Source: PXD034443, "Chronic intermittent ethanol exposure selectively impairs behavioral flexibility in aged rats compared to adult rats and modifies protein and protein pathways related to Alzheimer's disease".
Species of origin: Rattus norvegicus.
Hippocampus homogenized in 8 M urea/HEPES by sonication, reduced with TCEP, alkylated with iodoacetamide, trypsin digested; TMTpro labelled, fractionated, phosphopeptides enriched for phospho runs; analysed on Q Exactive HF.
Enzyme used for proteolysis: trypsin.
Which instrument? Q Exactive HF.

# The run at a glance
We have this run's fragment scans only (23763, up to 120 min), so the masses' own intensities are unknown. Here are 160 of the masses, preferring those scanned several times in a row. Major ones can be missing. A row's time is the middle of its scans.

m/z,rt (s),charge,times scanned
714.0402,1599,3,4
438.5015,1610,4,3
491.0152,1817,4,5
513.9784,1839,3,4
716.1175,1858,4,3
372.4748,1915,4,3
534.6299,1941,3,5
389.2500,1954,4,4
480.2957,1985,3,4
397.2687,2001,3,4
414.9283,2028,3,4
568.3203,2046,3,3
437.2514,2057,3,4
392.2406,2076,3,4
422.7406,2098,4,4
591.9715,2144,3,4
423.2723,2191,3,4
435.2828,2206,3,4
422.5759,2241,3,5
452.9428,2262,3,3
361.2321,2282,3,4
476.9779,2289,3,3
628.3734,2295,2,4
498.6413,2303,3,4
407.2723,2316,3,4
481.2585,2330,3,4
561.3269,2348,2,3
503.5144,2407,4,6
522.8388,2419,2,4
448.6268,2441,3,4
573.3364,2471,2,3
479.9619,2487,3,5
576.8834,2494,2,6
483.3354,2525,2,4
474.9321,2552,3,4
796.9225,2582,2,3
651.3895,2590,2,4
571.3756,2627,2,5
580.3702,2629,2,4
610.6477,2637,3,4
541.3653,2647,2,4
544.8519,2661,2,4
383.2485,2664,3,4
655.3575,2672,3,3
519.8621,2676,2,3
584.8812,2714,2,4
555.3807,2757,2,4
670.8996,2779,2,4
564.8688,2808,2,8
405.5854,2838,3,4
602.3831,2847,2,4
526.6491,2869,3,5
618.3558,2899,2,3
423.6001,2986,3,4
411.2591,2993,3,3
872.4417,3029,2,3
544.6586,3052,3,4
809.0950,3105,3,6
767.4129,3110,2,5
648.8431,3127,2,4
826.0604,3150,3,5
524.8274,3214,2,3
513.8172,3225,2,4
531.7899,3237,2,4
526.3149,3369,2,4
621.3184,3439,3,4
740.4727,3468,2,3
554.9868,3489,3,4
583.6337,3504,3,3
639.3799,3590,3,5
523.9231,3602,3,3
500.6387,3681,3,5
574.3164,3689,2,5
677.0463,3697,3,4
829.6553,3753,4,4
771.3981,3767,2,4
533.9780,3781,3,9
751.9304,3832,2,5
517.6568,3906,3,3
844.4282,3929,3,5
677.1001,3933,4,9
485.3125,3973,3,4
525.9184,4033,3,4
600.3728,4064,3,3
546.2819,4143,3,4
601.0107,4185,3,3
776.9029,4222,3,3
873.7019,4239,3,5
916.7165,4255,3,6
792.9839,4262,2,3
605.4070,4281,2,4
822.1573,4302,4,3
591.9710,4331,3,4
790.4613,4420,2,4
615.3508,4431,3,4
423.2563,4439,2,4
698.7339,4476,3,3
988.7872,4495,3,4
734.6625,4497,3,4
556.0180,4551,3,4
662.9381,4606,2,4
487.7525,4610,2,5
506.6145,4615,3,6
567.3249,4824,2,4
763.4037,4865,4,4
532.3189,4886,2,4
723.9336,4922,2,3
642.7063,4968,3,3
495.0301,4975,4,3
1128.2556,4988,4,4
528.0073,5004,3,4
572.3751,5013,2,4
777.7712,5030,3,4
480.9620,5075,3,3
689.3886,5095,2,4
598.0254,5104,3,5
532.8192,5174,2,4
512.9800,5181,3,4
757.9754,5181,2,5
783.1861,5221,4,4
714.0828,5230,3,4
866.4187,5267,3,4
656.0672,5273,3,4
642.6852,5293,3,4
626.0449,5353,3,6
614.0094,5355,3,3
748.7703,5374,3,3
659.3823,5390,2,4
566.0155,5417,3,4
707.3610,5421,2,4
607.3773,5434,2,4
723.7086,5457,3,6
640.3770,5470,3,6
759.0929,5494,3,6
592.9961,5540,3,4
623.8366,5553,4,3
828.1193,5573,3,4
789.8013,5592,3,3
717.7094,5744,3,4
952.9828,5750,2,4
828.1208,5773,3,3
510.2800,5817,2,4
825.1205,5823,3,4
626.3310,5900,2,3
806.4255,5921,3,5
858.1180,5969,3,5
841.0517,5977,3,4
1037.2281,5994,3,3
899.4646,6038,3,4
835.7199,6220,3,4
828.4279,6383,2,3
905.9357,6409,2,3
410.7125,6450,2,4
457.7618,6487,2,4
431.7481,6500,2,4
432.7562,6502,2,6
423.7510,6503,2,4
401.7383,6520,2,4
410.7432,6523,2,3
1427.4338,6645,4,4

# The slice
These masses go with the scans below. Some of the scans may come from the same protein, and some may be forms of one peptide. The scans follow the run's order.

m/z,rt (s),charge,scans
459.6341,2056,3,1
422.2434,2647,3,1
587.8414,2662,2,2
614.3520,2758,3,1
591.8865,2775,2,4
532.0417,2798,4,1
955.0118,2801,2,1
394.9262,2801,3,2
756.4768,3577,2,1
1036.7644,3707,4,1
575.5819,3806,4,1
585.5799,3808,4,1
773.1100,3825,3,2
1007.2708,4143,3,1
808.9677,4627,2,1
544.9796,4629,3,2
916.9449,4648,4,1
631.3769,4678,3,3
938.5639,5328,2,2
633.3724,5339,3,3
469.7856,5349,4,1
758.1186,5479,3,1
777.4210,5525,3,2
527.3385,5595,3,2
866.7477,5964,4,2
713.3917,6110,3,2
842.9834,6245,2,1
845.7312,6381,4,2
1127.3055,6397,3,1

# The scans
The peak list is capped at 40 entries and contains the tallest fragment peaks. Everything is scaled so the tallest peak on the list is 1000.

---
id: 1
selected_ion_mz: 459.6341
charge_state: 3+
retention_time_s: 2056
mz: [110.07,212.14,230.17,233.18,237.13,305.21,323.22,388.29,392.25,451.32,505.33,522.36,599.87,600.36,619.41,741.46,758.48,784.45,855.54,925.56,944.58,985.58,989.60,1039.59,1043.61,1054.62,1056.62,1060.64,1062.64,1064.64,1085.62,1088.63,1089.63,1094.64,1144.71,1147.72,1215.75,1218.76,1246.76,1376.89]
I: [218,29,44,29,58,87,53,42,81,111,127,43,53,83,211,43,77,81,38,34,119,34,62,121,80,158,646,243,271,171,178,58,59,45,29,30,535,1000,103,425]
Call: [+304.2071]-SLPRPAK[+304.2071]
Chance of being right: 90%
Annotation:
305.21: intact tag
392.25: b1
451.32: y1
505.33: b2
522.36: y2
619.41: y3
741.46: b4-NH3
758.48: b4
855.54: b5
1376.89: precursor

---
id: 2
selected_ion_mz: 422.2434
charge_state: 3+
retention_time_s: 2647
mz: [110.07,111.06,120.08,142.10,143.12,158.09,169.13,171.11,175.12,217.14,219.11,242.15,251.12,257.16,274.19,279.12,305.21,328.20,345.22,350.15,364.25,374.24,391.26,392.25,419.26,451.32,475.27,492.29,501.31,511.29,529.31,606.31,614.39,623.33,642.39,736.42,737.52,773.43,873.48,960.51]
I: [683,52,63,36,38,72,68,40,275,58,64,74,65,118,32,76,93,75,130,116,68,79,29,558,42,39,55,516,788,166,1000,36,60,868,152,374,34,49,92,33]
Call: [+304.2071]-SHLMFAVR
Chance of being right: 99%
Annotation:
110.07: imm H
120.08: imm F
143.12: int(AV-CO)
158.09: y1-NH3
171.11: int(AV)
175.12: y1
219.11: int(FA)
251.12: int(MF-CO)
257.16: y2-NH3
274.19: y2
279.12: int(MF)
305.21: intact tag
328.20: y3-NH3
345.22: y3
350.15: int(MFA)
364.25: a1
392.25: b1
475.27: y4-NH3
492.29: y4
501.31: a2
511.29: b2-H2O
529.31: b2
606.31: y5-NH3
614.39: a3
623.33: y5
642.39: b3
736.42: y6
773.43: b4
873.48: y7

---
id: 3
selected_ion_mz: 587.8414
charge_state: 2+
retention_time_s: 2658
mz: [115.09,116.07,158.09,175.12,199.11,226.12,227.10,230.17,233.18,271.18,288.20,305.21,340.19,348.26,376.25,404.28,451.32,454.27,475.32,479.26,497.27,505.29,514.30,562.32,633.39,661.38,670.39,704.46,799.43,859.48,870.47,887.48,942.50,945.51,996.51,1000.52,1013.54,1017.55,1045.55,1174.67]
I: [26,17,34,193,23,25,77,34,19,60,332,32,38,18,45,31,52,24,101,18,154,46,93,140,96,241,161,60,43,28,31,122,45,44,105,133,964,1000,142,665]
Call: [+304.2071]-AEGVPELR
Chance of being right: 99%
Annotation:
158.09: y1-NH3
175.12: y1
271.18: y2-NH3
288.20: y2
305.21: intact tag
340.19: int(PEL)
348.26: a1
376.25: b1
497.27: y4-NH3
505.29: b2
514.30: y4
562.32: b3
633.39: a4
661.38: b4
670.39: y6
799.43: y7
859.48: a6
887.48: b6
1174.67: precursor

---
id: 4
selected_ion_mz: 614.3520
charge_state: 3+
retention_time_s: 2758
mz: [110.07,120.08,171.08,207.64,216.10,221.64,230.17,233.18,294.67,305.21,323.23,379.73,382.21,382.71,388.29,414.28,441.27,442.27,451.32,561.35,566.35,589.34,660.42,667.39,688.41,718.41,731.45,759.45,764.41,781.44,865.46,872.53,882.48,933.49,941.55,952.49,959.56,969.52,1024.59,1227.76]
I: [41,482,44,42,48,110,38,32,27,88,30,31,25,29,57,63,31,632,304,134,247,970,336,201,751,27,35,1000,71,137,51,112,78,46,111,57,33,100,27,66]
Call: [+304.2071]-HFVALSTNTDK[+304.2071]
Chance of being right: 99%
Annotation:
110.07: imm H
120.08: imm F
216.10: int(TN)
221.64: b1++
305.21: intact tag
382.21: y4-H2O++
382.71: y4-NH3++
414.28: a1
442.27: b1
451.32: y1
561.35: a2
566.35: y2
589.34: b2
660.42: a3
667.39: y3
688.41: b3
731.45: a4
759.45: b4
764.41: y4-NH3
781.44: y4
865.46: y5-NH3
872.53: b5
882.48: y5
941.55: b6-H2O
952.49: y6-NH3
959.56: b6
969.52: y6

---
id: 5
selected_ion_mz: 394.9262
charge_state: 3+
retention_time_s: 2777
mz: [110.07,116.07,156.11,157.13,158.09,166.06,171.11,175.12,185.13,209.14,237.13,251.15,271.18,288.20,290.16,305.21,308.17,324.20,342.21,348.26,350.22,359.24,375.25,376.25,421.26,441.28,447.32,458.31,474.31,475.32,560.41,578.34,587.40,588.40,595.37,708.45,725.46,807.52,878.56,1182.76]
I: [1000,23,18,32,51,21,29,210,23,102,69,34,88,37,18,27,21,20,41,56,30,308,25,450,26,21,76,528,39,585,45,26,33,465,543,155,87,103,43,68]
Call: [+304.2071]-AVLHVALR
Chance of being right: 99%
Annotation:
110.07: imm H
157.13: int(AL-CO)
158.09: y1-NH3
171.11: int(VA)
175.12: y1
185.13: int(AL)
209.14: int(HV-CO)
237.13: int(HV)
251.15: int(LH)
271.18: y2-NH3
288.20: y2
305.21: intact tag
308.17: int(HVA)
342.21: y3-NH3
348.26: a1
350.22: int(VLH)
359.24: y3
376.25: b1
421.26: int(LHVA)
441.28: y4-NH3
447.32: a2
458.31: y4
475.32: b2
560.41: a3
578.34: y5-NH3
588.40: b3
595.37: y5
708.45: y6
725.46: b4
807.52: y7
1182.76: precursor

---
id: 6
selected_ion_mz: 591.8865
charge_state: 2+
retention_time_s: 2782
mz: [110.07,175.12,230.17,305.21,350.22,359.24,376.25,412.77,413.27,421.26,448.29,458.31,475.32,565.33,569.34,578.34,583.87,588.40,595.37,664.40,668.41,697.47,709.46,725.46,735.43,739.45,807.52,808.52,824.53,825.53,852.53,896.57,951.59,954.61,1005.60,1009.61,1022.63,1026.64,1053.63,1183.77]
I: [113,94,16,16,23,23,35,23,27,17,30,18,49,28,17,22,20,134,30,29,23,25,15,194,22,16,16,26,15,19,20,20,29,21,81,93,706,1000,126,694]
The same neutral mass as scan 5, in a different charge state and at about the same time. Shared peaks include that scan's b2, b3, b4, y1, y3, y4, y5 and y7.
Call: [+304.2071]-AVLHVALR
Chance of being right: 99%
Annotation:
110.07: imm H
175.12: y1
305.21: intact tag
350.22: int(VLH)
359.24: y3
376.25: b1
412.77: b5++
421.26: int(LHVA)
448.29: b6++
458.31: y4
475.32: b2
578.34: y5-NH3
588.40: b3
595.37: y5
697.47: a4
725.46: b4
807.52: y7
824.53: b5

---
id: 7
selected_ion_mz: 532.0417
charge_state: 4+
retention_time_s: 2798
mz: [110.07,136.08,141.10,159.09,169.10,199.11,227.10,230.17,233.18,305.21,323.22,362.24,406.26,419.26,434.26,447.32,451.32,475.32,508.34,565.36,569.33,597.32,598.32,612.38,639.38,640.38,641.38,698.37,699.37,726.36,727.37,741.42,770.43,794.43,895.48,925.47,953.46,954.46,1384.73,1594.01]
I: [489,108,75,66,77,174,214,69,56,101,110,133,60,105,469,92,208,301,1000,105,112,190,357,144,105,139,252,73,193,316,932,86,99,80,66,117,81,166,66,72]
Call: [+304.2071]-GRSPDELPATGGDGGK[+304.2071] via the M+3 peak
Chance of being right: 90%
Annotation:
305.21: intact tag
362.24: b1
451.32: y1
508.34: y2
565.36: y3
794.43: y6
895.48: y7

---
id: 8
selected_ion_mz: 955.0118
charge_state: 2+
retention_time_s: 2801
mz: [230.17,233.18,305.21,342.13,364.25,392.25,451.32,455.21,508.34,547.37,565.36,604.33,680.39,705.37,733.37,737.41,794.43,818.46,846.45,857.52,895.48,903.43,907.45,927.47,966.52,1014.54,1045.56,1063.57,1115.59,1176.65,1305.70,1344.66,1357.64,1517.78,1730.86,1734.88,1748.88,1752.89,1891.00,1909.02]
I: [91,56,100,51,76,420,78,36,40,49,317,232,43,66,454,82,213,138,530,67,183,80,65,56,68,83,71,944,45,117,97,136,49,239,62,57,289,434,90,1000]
Call: [+304.2071]-SPDELPATGGDGGK[+304.2071]
Chance of being right: 99%
Annotation:
305.21: intact tag
342.13: int(PDE)
364.25: a1
392.25: b1
451.32: y1
455.21: int(PDEL)
508.34: y2
565.36: y3
604.33: b3
680.39: y4
705.37: a4
733.37: b4
737.41: y5
794.43: y6
818.46: a5
846.45: b5
895.48: y7
966.52: y8
1014.54: b7
1045.56: y9-H2O
1063.57: y9
1115.59: b8
1176.65: y10
1305.70: y11
1344.66: b11
1517.78: y13
1909.02: precursor

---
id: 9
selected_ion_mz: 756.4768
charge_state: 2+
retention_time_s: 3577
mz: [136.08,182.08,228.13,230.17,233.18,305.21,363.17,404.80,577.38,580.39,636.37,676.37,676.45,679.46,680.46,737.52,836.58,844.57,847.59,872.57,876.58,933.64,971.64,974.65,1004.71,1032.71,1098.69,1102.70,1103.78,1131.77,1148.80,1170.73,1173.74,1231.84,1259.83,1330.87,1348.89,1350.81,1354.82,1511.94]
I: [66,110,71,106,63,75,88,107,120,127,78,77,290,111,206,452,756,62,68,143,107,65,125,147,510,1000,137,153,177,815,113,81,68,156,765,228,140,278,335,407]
Call: [+304.2071]-K[+304.2071]VPVVQAY
Chance of being right: 99%
Annotation:
136.08: imm Y
182.08: y1
228.13: int(VQ)
305.21: intact tag
363.17: y3-H2O
676.37: y6
737.52: b1
836.58: b2
933.64: b3
1004.71: a4
1032.71: b4
1103.78: a5
1131.77: b5
1231.84: a6
1259.83: b6
1330.87: b7
1511.94: precursor

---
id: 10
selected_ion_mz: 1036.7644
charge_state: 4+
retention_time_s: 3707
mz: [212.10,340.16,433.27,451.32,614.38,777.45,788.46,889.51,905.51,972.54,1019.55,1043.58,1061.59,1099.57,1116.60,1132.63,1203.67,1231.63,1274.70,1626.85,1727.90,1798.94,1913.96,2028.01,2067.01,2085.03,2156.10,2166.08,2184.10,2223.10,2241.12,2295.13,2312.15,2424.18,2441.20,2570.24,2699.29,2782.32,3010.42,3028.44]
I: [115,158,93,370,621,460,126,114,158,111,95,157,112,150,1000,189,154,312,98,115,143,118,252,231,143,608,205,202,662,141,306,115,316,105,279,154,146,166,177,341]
Call: [+304.2071]-QLNQTTAAAATNHTADNGVGAEEETLDPNQYYK[+304.2071]
Chance of being right: 99%
Annotation:
212.10: int(PN)
340.16: int(PNQ)
433.27: b1
451.32: y1
614.38: y2
777.45: y3
788.46: b4
889.51: b5
905.51: y4
972.54: b6-H2O
1019.55: y5
1043.58: b7-H2O
1061.59: b7
1099.57: y6-NH3
1116.60: y6
1132.63: b8
1203.67: b9
1231.63: y7
1274.70: b10
1626.85: b13
1727.90: b14
1798.94: b15
1913.96: b16
2028.01: b17
2067.01: b18-H2O
2085.03: b18
2156.10: a19
2166.08: b19-H2O
2184.10: b19
2223.10: b20-H2O
2241.12: b20
2295.13: b21-NH3
2312.15: b21
2424.18: b22-NH3
2441.20: b22
2570.24: b23
2699.29: b24
2782.32: b25-H2O
3010.42: b27-H2O
3028.44: b27

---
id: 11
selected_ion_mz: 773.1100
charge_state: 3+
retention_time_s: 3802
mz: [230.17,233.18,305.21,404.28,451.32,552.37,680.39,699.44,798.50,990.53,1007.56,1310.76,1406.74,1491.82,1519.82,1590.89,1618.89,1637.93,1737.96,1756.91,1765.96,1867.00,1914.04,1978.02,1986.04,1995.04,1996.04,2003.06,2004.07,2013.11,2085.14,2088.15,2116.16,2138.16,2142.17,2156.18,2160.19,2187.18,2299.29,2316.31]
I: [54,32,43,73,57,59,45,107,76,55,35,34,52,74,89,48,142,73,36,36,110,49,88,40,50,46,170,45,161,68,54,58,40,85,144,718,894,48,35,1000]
Call: [+304.2071]-VFEGNRPTNSIVFTK[+304.2071]
Chance of being right: 99%
Annotation:
305.21: intact tag
404.28: b1
451.32: y1
552.37: y2
680.39: b3
699.44: y3
798.50: y4
990.53: b6-NH3
1007.56: b6
1310.76: y9
1406.74: b10
1491.82: a11
1519.82: b11
1590.89: a12
1618.89: b12
1637.93: y12
1737.96: a13
1765.96: b13
1867.00: b14
1914.04: y14

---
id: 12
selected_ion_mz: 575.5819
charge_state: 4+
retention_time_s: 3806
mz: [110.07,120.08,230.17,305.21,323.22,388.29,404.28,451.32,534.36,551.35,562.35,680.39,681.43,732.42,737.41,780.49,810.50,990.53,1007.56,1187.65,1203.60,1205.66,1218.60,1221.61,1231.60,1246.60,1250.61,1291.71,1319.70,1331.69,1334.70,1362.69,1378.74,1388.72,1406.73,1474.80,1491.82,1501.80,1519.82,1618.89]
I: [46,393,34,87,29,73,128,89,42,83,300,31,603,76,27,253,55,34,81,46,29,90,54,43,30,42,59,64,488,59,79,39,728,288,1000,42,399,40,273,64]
Compared with scan 11, this peptide measures about 18.01 Da lighter. The peaks in common include scan 11's b1, b3, b6, b10, b11, b12 and y1. Shifted by that mass: that scan's y2 to 534.36, y3 to 681.43, y4 to 780.49.
Call: [+304.2071]-VFEGNRPTNSIVFT[-18.0106]K[+304.2071]
Chance of being right: 90%
Annotation:
120.08: imm F
305.21: intact tag
404.28: b1
451.32: y1
534.36: y2
551.35: b2
680.39: b3
681.43: y3
737.41: b4
780.49: y4
990.53: b6-NH3
1007.56: b6
1187.65: b8-H2O
1205.66: b8
1291.71: a9
1319.70: b9
1378.74: a10
1388.72: b10-H2O
1406.73: b10
1491.82: a11
1501.80: b11-H2O
1519.82: b11
1618.89: b12

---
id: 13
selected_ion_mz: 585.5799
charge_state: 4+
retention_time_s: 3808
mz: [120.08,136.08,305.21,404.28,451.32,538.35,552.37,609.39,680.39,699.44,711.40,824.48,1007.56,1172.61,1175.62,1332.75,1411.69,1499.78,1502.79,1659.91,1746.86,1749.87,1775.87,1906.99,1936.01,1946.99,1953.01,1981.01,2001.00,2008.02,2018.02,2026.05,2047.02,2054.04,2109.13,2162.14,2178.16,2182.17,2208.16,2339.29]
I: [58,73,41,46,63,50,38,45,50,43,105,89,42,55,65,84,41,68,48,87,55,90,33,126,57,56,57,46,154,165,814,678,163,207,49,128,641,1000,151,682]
Call: no peptide assigned

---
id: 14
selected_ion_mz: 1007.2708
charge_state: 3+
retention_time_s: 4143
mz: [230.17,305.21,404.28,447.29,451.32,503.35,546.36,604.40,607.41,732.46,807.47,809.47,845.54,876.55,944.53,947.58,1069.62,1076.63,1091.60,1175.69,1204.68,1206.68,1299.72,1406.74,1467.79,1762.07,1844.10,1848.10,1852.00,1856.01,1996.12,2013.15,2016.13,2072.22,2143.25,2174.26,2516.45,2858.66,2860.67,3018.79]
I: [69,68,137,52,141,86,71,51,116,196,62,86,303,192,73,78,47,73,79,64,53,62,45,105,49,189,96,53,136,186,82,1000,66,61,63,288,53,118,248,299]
Call: [+304.2071]-VVTQLPGATSPGK[+304.2071]VEAPSLQK[+304.2071]
Chance of being right: 99%
Annotation:
305.21: intact tag
404.28: b1
451.32: y1
503.35: b2
604.40: b3
732.46: b4
845.54: b5
876.55: y5
947.58: y6
1076.63: y7
1175.69: y8
1762.07: y11

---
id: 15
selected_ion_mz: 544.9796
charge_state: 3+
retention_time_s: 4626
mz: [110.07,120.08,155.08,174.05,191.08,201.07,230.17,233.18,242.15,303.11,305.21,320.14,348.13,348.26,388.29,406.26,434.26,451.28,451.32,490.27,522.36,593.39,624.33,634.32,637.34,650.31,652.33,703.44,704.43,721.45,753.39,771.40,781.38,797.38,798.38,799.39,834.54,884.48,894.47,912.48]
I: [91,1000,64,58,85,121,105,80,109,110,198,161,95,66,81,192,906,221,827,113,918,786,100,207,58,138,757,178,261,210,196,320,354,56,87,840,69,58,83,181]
Call: [+304.2071]-EW[+31.9898]FLQAAK[+304.2071]
Chance of being right: 90%
Annotation:
120.08: imm F
242.15: int(LQ)
305.21: intact tag
406.26: a1
434.26: b1
451.32: y1
522.36: y2
593.39: y3
624.33: a2
634.32: b2-H2O
652.33: b2
703.44: y4-H2O
704.43: y4-NH3
721.45: y4
771.40: a3
781.38: b3-H2O
799.39: b3
834.54: y5
884.48: a4
894.47: b4-H2O
912.48: b4

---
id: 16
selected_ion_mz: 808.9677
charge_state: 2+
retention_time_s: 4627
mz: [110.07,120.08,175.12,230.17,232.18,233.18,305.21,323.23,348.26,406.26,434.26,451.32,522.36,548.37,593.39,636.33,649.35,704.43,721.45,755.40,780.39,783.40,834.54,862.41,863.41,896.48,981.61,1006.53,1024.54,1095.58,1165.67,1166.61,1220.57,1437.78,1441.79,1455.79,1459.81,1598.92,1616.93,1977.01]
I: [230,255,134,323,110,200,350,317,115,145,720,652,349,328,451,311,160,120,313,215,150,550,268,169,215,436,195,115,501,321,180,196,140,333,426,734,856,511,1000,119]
Compared with scan 15, the neutral mass is about 16.00 Da lighter. Shared peaks include that scan's b1, y1, y2, y3, y4 and y5. Shifted by that mass: scan 15's b2 to 636.33, b3 to 783.40, b4 to 896.48.
Call: [+304.2071]-EW[+15.9949]FLQAAK[+304.2071]
Chance of being right: 90%
Annotation:
120.08: imm F
305.21: intact tag
406.26: a1
434.26: b1
451.32: y1
522.36: y2
593.39: y3
636.33: b2
704.43: y4-NH3
721.45: y4
755.40: a3
783.40: b3
834.54: y5
896.48: b4
981.61: y6
1006.53: b5-H2O
1024.54: b5
1095.58: b6
1166.61: b7
1616.93: precursor

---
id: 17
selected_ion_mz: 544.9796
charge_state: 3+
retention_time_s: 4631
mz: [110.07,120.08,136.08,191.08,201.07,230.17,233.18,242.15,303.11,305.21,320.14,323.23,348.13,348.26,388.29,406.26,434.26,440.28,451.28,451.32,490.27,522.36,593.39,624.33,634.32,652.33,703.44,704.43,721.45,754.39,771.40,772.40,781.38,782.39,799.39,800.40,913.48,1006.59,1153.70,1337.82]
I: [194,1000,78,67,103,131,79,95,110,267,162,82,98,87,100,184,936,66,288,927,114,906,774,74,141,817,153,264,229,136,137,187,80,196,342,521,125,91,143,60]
Same precursor as scan 15 and at about the same time. The peaks in common include scan 15's b1, b2, b3, y1, y2, y3 and y4.
Call: [+304.2071]-EW[+31.9898]FLQAAK[+304.2071]
Chance of being right: 90%
Annotation:
120.08: imm F
242.15: int(LQ)
305.21: intact tag
406.26: a1
434.26: b1
451.32: y1
522.36: y2
593.39: y3
624.33: a2
634.32: b2-H2O
652.33: b2
703.44: y4-H2O
704.43: y4-NH3
721.45: y4
771.40: a3
781.38: b3-H2O
799.39: b3

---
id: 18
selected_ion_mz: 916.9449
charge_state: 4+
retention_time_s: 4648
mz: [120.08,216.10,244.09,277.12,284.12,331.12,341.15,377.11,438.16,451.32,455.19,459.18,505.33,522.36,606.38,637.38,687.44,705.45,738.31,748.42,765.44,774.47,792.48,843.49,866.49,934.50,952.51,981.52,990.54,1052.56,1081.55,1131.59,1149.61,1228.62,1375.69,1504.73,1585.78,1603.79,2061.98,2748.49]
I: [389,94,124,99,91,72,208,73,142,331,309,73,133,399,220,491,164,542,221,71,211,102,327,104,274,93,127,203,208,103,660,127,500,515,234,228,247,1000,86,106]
Call: [+304.2071]-TVTVSC[+57.0215]EFFESQDQVPGGENPADTQDAK[+304.2071]
Chance of being right: 99%
Annotation:
120.08: imm F
216.10: int(SQ)
244.09: int(QD)
277.12: int(EF)
284.12: int(PAD)
331.12: int(SQD)
341.15: int(ENP)
377.11: int(SC[+57.0215]E)
451.32: y1
455.19: int(PGGEN)
459.18: int(SQDQ)
505.33: b2
522.36: y2
606.38: b3
637.38: y3
687.44: b4-H2O
705.45: b4
748.42: y4-NH3
765.44: y4
774.47: b5-H2O
792.48: b5
866.49: y5
934.50: b6-H2O
952.51: b6
981.52: y6
1052.56: y7
1081.55: b7
1131.59: y8-H2O
1149.61: y8
1228.62: b8
1375.69: b9
1504.73: b10
1585.78: y13-H2O
1603.79: y13
2061.98: b15

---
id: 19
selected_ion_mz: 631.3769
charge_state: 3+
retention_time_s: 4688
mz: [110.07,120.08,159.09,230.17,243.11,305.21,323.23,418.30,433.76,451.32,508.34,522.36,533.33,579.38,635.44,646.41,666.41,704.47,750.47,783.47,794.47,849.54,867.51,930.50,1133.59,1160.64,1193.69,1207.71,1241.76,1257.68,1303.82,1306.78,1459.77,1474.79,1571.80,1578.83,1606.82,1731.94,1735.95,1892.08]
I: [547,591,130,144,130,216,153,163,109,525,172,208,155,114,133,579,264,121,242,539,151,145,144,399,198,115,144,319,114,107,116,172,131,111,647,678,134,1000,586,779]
Call: [+304.2071]-EVLHM[+15.9949]LVDLAK[+304.2071]
Chance of being right: 99%
Annotation:
110.07: imm H
305.21: intact tag
451.32: y1
522.36: y2
533.33: b2
635.44: y3
646.41: b3
750.47: y4
783.47: b4
849.54: y5
930.50: b5
1193.69: b8-CH4SO
1257.68: b8
1306.78: b9-CH4SO

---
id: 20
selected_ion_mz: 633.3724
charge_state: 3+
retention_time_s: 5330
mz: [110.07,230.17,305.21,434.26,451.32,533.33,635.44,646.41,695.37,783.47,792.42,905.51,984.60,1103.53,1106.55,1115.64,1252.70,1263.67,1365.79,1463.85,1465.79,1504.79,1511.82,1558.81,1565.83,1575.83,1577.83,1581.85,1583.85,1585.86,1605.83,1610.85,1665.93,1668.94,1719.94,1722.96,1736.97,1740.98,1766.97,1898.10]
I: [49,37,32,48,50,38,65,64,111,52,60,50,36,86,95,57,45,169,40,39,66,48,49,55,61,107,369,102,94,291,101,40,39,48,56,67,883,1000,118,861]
Call: [+304.2071]-EVLHMLVDLAK[+304.2071], carrying a sodium ion in place of a proton (+21.982 Da) at an undetermined site
Chance of being right: 40%
Close rivals: something unlisted 60%
Annotation:
110.07: imm H
305.21: intact tag
434.26: b1
451.32: y1
533.33: b2
635.44: y3
646.41: b3
783.47: b4
984.60: y6
1115.64: y7
1252.70: y8
1263.67: b8
1365.79: y9
1898.10: precursor

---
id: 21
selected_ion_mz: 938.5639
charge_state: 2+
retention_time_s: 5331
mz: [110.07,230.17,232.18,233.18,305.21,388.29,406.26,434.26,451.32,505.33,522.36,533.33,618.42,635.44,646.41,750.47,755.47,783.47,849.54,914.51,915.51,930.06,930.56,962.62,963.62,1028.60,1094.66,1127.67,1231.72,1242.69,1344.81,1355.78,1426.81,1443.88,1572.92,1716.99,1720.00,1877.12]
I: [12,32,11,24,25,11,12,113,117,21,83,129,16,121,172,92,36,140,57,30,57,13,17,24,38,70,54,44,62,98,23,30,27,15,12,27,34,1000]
Compared with scan 19, this peptide measures about 16.00 Da lighter. Shared peaks include scan 19's b2, b3, b4, y1, y2, y3, y4 and y5. Moved by the same mass: that scan's b5 to 914.51.
Call: [+304.2071]-EVLHMLVDLAK[+304.2071]
Chance of being right: 99%
Annotation:
110.07: imm H
305.21: intact tag
406.26: a1
434.26: b1
451.32: y1
505.33: a2
522.36: y2
533.33: b2
618.42: a3
635.44: y3
646.41: b3
750.47: y4
755.47: a4
783.47: b4
849.54: y5
914.51: b5
930.06: precursor-NH3++
930.56: precursor-NH3++ isotope
962.62: y6

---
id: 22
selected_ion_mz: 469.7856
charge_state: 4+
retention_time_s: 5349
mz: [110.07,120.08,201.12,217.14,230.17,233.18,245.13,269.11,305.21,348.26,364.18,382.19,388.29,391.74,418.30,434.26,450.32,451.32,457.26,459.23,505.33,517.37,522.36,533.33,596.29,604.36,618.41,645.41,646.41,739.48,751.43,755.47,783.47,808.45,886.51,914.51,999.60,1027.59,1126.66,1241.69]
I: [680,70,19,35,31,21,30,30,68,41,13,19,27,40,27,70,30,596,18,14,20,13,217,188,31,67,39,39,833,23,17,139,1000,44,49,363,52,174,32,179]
The same neutral mass as scan 21, at another charge and at about the same time. Recurring here: that scan's b1, b2, b3, b4, b5, y1 and y2.
Call: [+304.2071]-EVLHMLVDLAK[+304.2071]
Chance of being right: 99%
Annotation:
110.07: imm H
217.14: int(ML-CO)
245.13: int(ML)
269.11: int(HM)
305.21: intact tag
382.19: int(LHM)
434.26: b1
451.32: y1
459.23: int(MLVD)
505.33: a2
522.36: y2
533.33: b2
618.41: a3
646.41: b3
755.47: a4
783.47: b4
886.51: a5
914.51: b5
999.60: a6
1027.59: b6
1126.66: b7
1241.69: b8

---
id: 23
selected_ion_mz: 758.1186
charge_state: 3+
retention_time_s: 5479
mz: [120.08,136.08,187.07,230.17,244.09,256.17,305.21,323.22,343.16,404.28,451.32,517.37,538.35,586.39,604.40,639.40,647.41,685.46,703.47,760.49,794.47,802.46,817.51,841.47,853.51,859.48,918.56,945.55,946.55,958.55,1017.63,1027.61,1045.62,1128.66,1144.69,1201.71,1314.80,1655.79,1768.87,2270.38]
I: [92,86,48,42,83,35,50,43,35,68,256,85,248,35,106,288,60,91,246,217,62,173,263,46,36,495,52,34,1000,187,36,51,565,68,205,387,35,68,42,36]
Call: [+304.2071]-VLSVGGEVVGIVGYTSK[+304.2071]
Chance of being right: 99%
Annotation:
136.08: imm Y
187.07: int(GE)
244.09: int(GGE)
256.17: int(VVG)
305.21: intact tag
343.16: int(VGGE)
404.28: b1
451.32: y1
517.37: b2
538.35: y2
586.39: b3-H2O
604.40: b3
639.40: y3
685.46: b4-H2O
703.47: b4
760.49: b5
802.46: y4
817.51: b6
841.47: y5-H2O
859.48: y5
918.56: a7
946.55: b7
958.55: y6
1017.63: a8
1027.61: b8-H2O
1045.62: b8
1128.66: y8
1144.69: b9
1201.71: b10
1314.80: b11

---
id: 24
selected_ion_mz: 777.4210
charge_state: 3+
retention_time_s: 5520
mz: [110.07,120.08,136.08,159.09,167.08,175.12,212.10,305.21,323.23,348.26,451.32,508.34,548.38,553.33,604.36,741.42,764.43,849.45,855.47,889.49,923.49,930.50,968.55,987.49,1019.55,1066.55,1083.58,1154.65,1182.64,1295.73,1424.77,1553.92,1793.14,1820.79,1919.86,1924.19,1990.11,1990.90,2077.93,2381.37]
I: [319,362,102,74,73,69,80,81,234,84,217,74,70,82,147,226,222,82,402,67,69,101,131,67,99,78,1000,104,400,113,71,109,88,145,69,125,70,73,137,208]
Call: [+304.2071]-FTPNPSAIFQTSAPQALHV
Chance of being right: 60%
Close rivals: something unlisted 40%
Annotation:
110.07: imm H
120.08: imm F
305.21: intact tag
553.33: b2
764.43: b4
923.49: y9
930.50: b6-H2O
1019.55: b7

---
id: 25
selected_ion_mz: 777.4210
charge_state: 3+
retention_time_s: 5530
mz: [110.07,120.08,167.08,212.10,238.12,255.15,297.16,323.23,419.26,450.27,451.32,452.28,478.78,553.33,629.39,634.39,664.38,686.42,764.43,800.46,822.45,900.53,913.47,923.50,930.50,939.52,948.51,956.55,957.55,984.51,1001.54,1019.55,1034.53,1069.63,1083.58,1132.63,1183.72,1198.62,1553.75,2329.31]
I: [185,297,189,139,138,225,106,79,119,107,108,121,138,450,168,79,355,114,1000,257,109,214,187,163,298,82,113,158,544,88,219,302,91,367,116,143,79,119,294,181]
Call: [+304.2071]-FTPNPSAIFQTSAPQALHV
Chance of being right: 99%
Annotation:
110.07: imm H
120.08: imm F
212.10: int(PN)
255.15: y2
297.16: int(APQ)
452.28: b1
553.33: b2
664.38: y6
764.43: b4
822.45: y8
923.50: y9
930.50: b6-H2O
948.51: b6
1001.54: b7-H2O
1019.55: b7
1034.53: y10-NH3
1132.63: b8
1198.62: y11

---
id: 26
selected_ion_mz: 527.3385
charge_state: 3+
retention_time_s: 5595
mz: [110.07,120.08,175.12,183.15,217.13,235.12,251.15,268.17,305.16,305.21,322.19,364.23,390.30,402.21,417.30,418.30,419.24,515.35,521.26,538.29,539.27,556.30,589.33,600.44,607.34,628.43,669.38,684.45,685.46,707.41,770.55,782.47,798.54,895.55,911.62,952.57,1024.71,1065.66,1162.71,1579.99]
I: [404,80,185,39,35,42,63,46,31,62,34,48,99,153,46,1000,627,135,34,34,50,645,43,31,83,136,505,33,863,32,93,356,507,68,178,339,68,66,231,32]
Call: [+304.2071]-LPLGLLLHPFR
Chance of being right: 99%
Annotation:
110.07: imm H
120.08: imm F
175.12: y1
235.12: int(HP)
251.15: int(LH)
268.17: int(PLG)
305.16: y2-NH3
305.21: intact tag
322.19: y2
364.23: int(LLH)
390.30: a1
402.21: y3-NH3
418.30: b1
419.24: y3
515.35: b2
538.29: y4-H2O
539.27: y4-NH3
556.30: y4
600.44: a3
628.43: b3
669.38: y5
685.46: b4
770.55: a5
782.47: y6
798.54: b5
895.55: y7
911.62: b6
952.57: y8
1024.71: b7
1065.66: y9
1162.71: y10
1579.99: precursor

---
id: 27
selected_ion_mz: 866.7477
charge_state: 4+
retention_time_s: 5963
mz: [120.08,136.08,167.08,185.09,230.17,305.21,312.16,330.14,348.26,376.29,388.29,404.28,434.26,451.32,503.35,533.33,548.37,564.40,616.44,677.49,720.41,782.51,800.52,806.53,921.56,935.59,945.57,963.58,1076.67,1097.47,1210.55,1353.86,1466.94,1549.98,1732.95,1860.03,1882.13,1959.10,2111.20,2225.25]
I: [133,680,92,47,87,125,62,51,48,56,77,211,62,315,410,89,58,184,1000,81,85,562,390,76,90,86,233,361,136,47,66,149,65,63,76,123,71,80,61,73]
Call: [+304.2071]-VVLPSYLVNGGDGFQM[+15.9949]IK[+304.2071]DELLK[+304.2071]
Chance of being right: 99%
Annotation:
120.08: imm F
136.08: imm Y
167.08: int(PS-H2O)
185.09: int(PS)
305.21: intact tag
376.29: a1
404.28: b1
451.32: y1
503.35: b2
564.40: y2
616.44: b3
677.49: y3
782.51: b5-H2O
800.52: b5
806.53: y4
921.56: y5
935.59: a6
945.57: b6-H2O
963.58: b6
1076.67: b7
1353.86: y6
1466.94: y7
1549.98: y8-CH4SO
1882.13: y11-CH4SO
2111.20: y14-CH4SO
2225.25: y15-CH4SO

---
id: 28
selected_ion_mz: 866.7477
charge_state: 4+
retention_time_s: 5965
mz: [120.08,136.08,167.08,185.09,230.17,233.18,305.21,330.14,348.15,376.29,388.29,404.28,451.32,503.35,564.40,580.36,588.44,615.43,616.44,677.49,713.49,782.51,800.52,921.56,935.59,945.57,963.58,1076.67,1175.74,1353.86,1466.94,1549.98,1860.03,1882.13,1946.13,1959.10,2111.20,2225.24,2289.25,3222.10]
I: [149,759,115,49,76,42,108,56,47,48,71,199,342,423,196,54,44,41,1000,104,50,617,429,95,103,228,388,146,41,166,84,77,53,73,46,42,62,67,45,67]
Same precursor as scan 27 and at about the same time. Recurring here: scan 27's b6, b7, y1, y2, y3, y5, y6 and y7.
Call: [+304.2071]-VVLPSYLVNGGDGFQM[+15.9949]IK[+304.2071]DELLK[+304.2071]
Chance of being right: 99%
Annotation:
120.08: imm F
136.08: imm Y
167.08: int(PS-H2O)
185.09: int(PS)
305.21: intact tag
330.14: int(PSY-H2O)
348.15: int(PSY)
376.29: a1
404.28: b1
451.32: y1
503.35: b2
564.40: y2
588.44: a3
616.44: b3
677.49: y3
713.49: b4
782.51: b5-H2O
800.52: b5
921.56: y5
935.59: a6
945.57: b6-H2O
963.58: b6
1076.67: b7
1175.74: b8
1353.86: y6
1466.94: y7
1549.98: y8-CH4SO
1882.13: y11-CH4SO
1946.13: y11
2111.20: y14-CH4SO
2225.24: y15-CH4SO
2289.25: y15

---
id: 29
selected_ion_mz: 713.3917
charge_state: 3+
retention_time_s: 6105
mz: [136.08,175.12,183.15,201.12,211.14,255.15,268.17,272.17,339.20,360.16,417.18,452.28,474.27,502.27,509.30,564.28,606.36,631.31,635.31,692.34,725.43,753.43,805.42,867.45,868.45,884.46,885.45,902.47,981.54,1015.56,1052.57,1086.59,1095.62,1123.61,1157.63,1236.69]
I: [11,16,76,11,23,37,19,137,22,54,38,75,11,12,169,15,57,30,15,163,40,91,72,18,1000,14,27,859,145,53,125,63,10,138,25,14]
Call: [+304.2071]-FGPFDLAAIPIGAYEPR
Chance of being right: 99%
Annotation:
136.08: imm Y
175.12: y1
183.15: int(IP-CO)
211.14: int(IP)
255.15: y2-NH3
268.17: int(PIG)
272.17: y2
339.20: int(PIGA)
360.16: int(PFD)
417.18: int(GPFD)
452.28: b1
502.27: int(PIGAY)
509.30: b2
564.28: y4
606.36: b3
631.31: int(PIGAYE)
635.31: y5
692.34: y6
725.43: a4
753.43: b4
805.42: y7
868.45: b5
884.46: y8-H2O
885.45: y8-NH3
902.47: y8
981.54: b6
1015.56: y9
1052.57: b7
1086.59: y10
1095.62: a8
1123.61: b8
1157.63: y11
1236.69: b9

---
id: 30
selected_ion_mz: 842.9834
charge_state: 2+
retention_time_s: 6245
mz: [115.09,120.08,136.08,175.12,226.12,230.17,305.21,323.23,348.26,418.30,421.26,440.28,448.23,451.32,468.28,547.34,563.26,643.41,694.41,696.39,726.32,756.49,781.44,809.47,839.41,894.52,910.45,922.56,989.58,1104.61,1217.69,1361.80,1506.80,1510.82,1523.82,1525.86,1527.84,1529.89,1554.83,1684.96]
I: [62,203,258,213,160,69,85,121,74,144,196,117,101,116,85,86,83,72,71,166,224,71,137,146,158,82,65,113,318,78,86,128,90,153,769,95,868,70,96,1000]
Call: [+304.2071]-YLDLILNDFVR
Chance of being right: 99%
Annotation:
120.08: imm F
136.08: imm Y
175.12: y1
305.21: intact tag
421.26: y3
440.28: a1
468.28: b1
696.39: b3
809.47: b4
922.56: b5
989.58: y8
1104.61: y9
1217.69: y10
1684.96: precursor

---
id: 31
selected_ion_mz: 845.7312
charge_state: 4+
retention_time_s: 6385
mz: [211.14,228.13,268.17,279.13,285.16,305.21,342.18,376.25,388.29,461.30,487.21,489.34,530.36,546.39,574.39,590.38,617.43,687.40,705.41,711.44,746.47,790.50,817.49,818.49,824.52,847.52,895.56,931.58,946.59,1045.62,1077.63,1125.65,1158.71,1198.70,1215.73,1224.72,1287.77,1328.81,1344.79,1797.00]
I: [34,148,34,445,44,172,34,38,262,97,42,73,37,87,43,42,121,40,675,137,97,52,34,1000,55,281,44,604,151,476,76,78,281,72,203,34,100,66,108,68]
Call: [+304.2071]-AITDIINIGIGGSDLGPLMVTEALK[+304.2071]PY
Chance of being right: 99%
Annotation:
211.14: int(PL)
228.13: int(IN)
268.17: int(LGP)
279.13: y2
285.16: int(NIG)
305.21: intact tag
342.18: int(PLM)
376.25: b1
489.34: b2
530.36: int(K[+304.2071]P)
546.39: int(LK[+304.2071])
590.38: b3
617.43: int(ALK[+304.2071])
687.40: b4-H2O
705.41: b4
711.44: y3
746.47: int(EALK[+304.2071])
790.50: a5
818.49: b5
824.52: y4
895.56: y5
931.58: b6
1045.62: b7
1125.65: y7
1158.71: b8
1198.70: b9-NH3
1215.73: b9
1224.72: y8
1328.81: b10
1797.00: b16-H2O

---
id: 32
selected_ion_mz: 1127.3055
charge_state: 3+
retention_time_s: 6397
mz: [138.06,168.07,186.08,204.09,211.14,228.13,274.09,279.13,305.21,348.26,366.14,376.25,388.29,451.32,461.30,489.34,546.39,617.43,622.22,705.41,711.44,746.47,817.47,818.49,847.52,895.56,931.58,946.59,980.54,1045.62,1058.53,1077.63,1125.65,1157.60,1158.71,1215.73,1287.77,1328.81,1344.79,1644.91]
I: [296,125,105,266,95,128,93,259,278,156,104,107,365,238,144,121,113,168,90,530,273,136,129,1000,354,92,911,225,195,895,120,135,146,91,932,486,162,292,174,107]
The same neutral mass as scan 31, in a different charge state and at about the same time. Shared peaks include that scan's b7, b8, b9, b10, y2, y3, y5 and y7.
Call: [+304.2071]-AITDIINIGIGGSDLGPLMVTEALK[+304.2071]PY
Chance of being right: 99%
Annotation:
211.14: int(PL)
228.13: int(IN)
279.13: y2
305.21: intact tag
348.26: a1
376.25: b1
489.34: b2
546.39: int(LK[+304.2071])
617.43: int(ALK[+304.2071])
705.41: b4
711.44: y3
746.47: int(EALK[+304.2071])
818.49: b5
895.56: y5
931.58: b6
1045.62: b7
1125.65: y7
1158.71: b8
1215.73: b9
1328.81: b10
1644.91: b14

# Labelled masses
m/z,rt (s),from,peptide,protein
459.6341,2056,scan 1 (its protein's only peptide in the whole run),[+304.2071]-SLPRPAK[+304.2071],Nav1 (rests on one peptide)
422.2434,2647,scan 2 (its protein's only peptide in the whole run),[+304.2071]-SHLMFAVR,Tsc22d4 (rests on one peptide)
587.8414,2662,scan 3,[+304.2071]-AEGVPELR,Gprin1
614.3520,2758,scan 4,[+304.2071]-HFVALSTNTDK[+304.2071],Gpi
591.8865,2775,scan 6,[+304.2071]-AVLHVALR,Gpi
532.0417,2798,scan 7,[+304.2071]-GRSPDELPATGGDGGK[+304.2071] via the M+3 peak,Diaph1
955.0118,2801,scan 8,[+304.2071]-SPDELPATGGDGGK[+304.2071],Diaph1
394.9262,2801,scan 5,[+304.2071]-AVLHVALR,Gpi
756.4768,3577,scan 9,[+304.2071]-K[+304.2071]VPVVQAY,Nt5e
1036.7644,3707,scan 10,[+304.2071]-QLNQTTAAAATNHTADNGVGAEEETLDPNQYYK[+304.2071],Kars1
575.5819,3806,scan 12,[+304.2071]-VFEGNRPTNSIVFT[-18.0106]K[+304.2071],Gpi
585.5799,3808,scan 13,no label,-
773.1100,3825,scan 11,[+304.2071]-VFEGNRPTNSIVFTK[+304.2071],Gpi
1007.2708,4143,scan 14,[+304.2071]-VVTQLPGATSPGK[+304.2071]VEAPSLQK[+304.2071],Gprin1
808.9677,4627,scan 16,[+304.2071]-EW[+15.9949]FLQAAK[+304.2071],Gpi
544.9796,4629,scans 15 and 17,[+304.2071]-EW[+31.9898]FLQAAK[+304.2071],Gpi
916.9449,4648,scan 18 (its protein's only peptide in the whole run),[+304.2071]-TVTVSC[+57.0215]EFFESQDQVPGGENPADTQDAK[+304.2071],Fetub (rests on one peptide)
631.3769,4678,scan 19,[+304.2071]-EVLHM[+15.9949]LVDLAK[+304.2071],Gpi
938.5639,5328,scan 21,[+304.2071]-EVLHMLVDLAK[+304.2071],Gpi
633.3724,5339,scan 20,"[+304.2071]-EVLHMLVDLAK[+304.2071] plus a sodium ion in place of a proton (+21.982 Da), site not determined (only a guess)","Gpi, if the peptide is right"
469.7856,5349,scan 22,[+304.2071]-EVLHMLVDLAK[+304.2071],Gpi
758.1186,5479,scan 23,[+304.2071]-VLSVGGEVVGIVGYTSK[+304.2071],Nt5e
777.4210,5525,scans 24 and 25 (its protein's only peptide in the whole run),[+304.2071]-FTPNPSAIFQTSAPQALHV,Map6d1 (rests on one peptide)
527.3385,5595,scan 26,[+304.2071]-LPLGLLLHPFR,Sec24b
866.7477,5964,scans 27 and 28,[+304.2071]-VVLPSYLVNGGDGFQM[+15.9949]IK[+304.2071]DELLK[+304.2071],Nt5e
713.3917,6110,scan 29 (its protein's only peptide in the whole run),[+304.2071]-FGPFDLAAIPIGAYEPR,Napepld (rests on one peptide)
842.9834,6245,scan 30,[+304.2071]-YLDLILNDFVR,Kars1
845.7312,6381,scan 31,[+304.2071]-AITDIINIGIGGSDLGPLMVTEALK[+304.2071]PY,Gpi
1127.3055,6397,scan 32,[+304.2071]-AITDIINIGIGGSDLGPLMVTEALK[+304.2071]PY,Gpi

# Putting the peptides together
- Scans 3 and 14: 2 peptides of G protein-regulated inducer of neurite outgrowth 1 (Gprin1, A0A8I6AJM0). These scans cover residues 518-525 and 549-569 of its 914 residues.
- Scans 4, 5, 6, 11, 12, 15, 16, 17, 19, 21, 22, 31 and 32: 6 peptides of Glucose-6-phosphate isomerase (Gpi, Q6P6V0). These scans cover residues 63-73, 97-104, 148-174, 227-234, 242-252 and 467-481 of its 558 residues. Scan 20 may belong here too.
- Scans 7 and 8: 2 peptides of Protein diaphanous homolog 1 (Diaph1, F1M775). These scans cover residues 20-35 of its 1265 residues.
- Scans 9, 23, 27 and 28: 3 peptides of 5'-nucleotidase (Nt5e, P21588). These scans cover residues 165-181, 276-283 and 497-519 of its 576 residues.
- Scans 10 and 30: 2 peptides of Lysine--tRNA ligase (Kars1, Q5XIM7). These scans cover residues 75-107 and 260-270 of its 626 residues.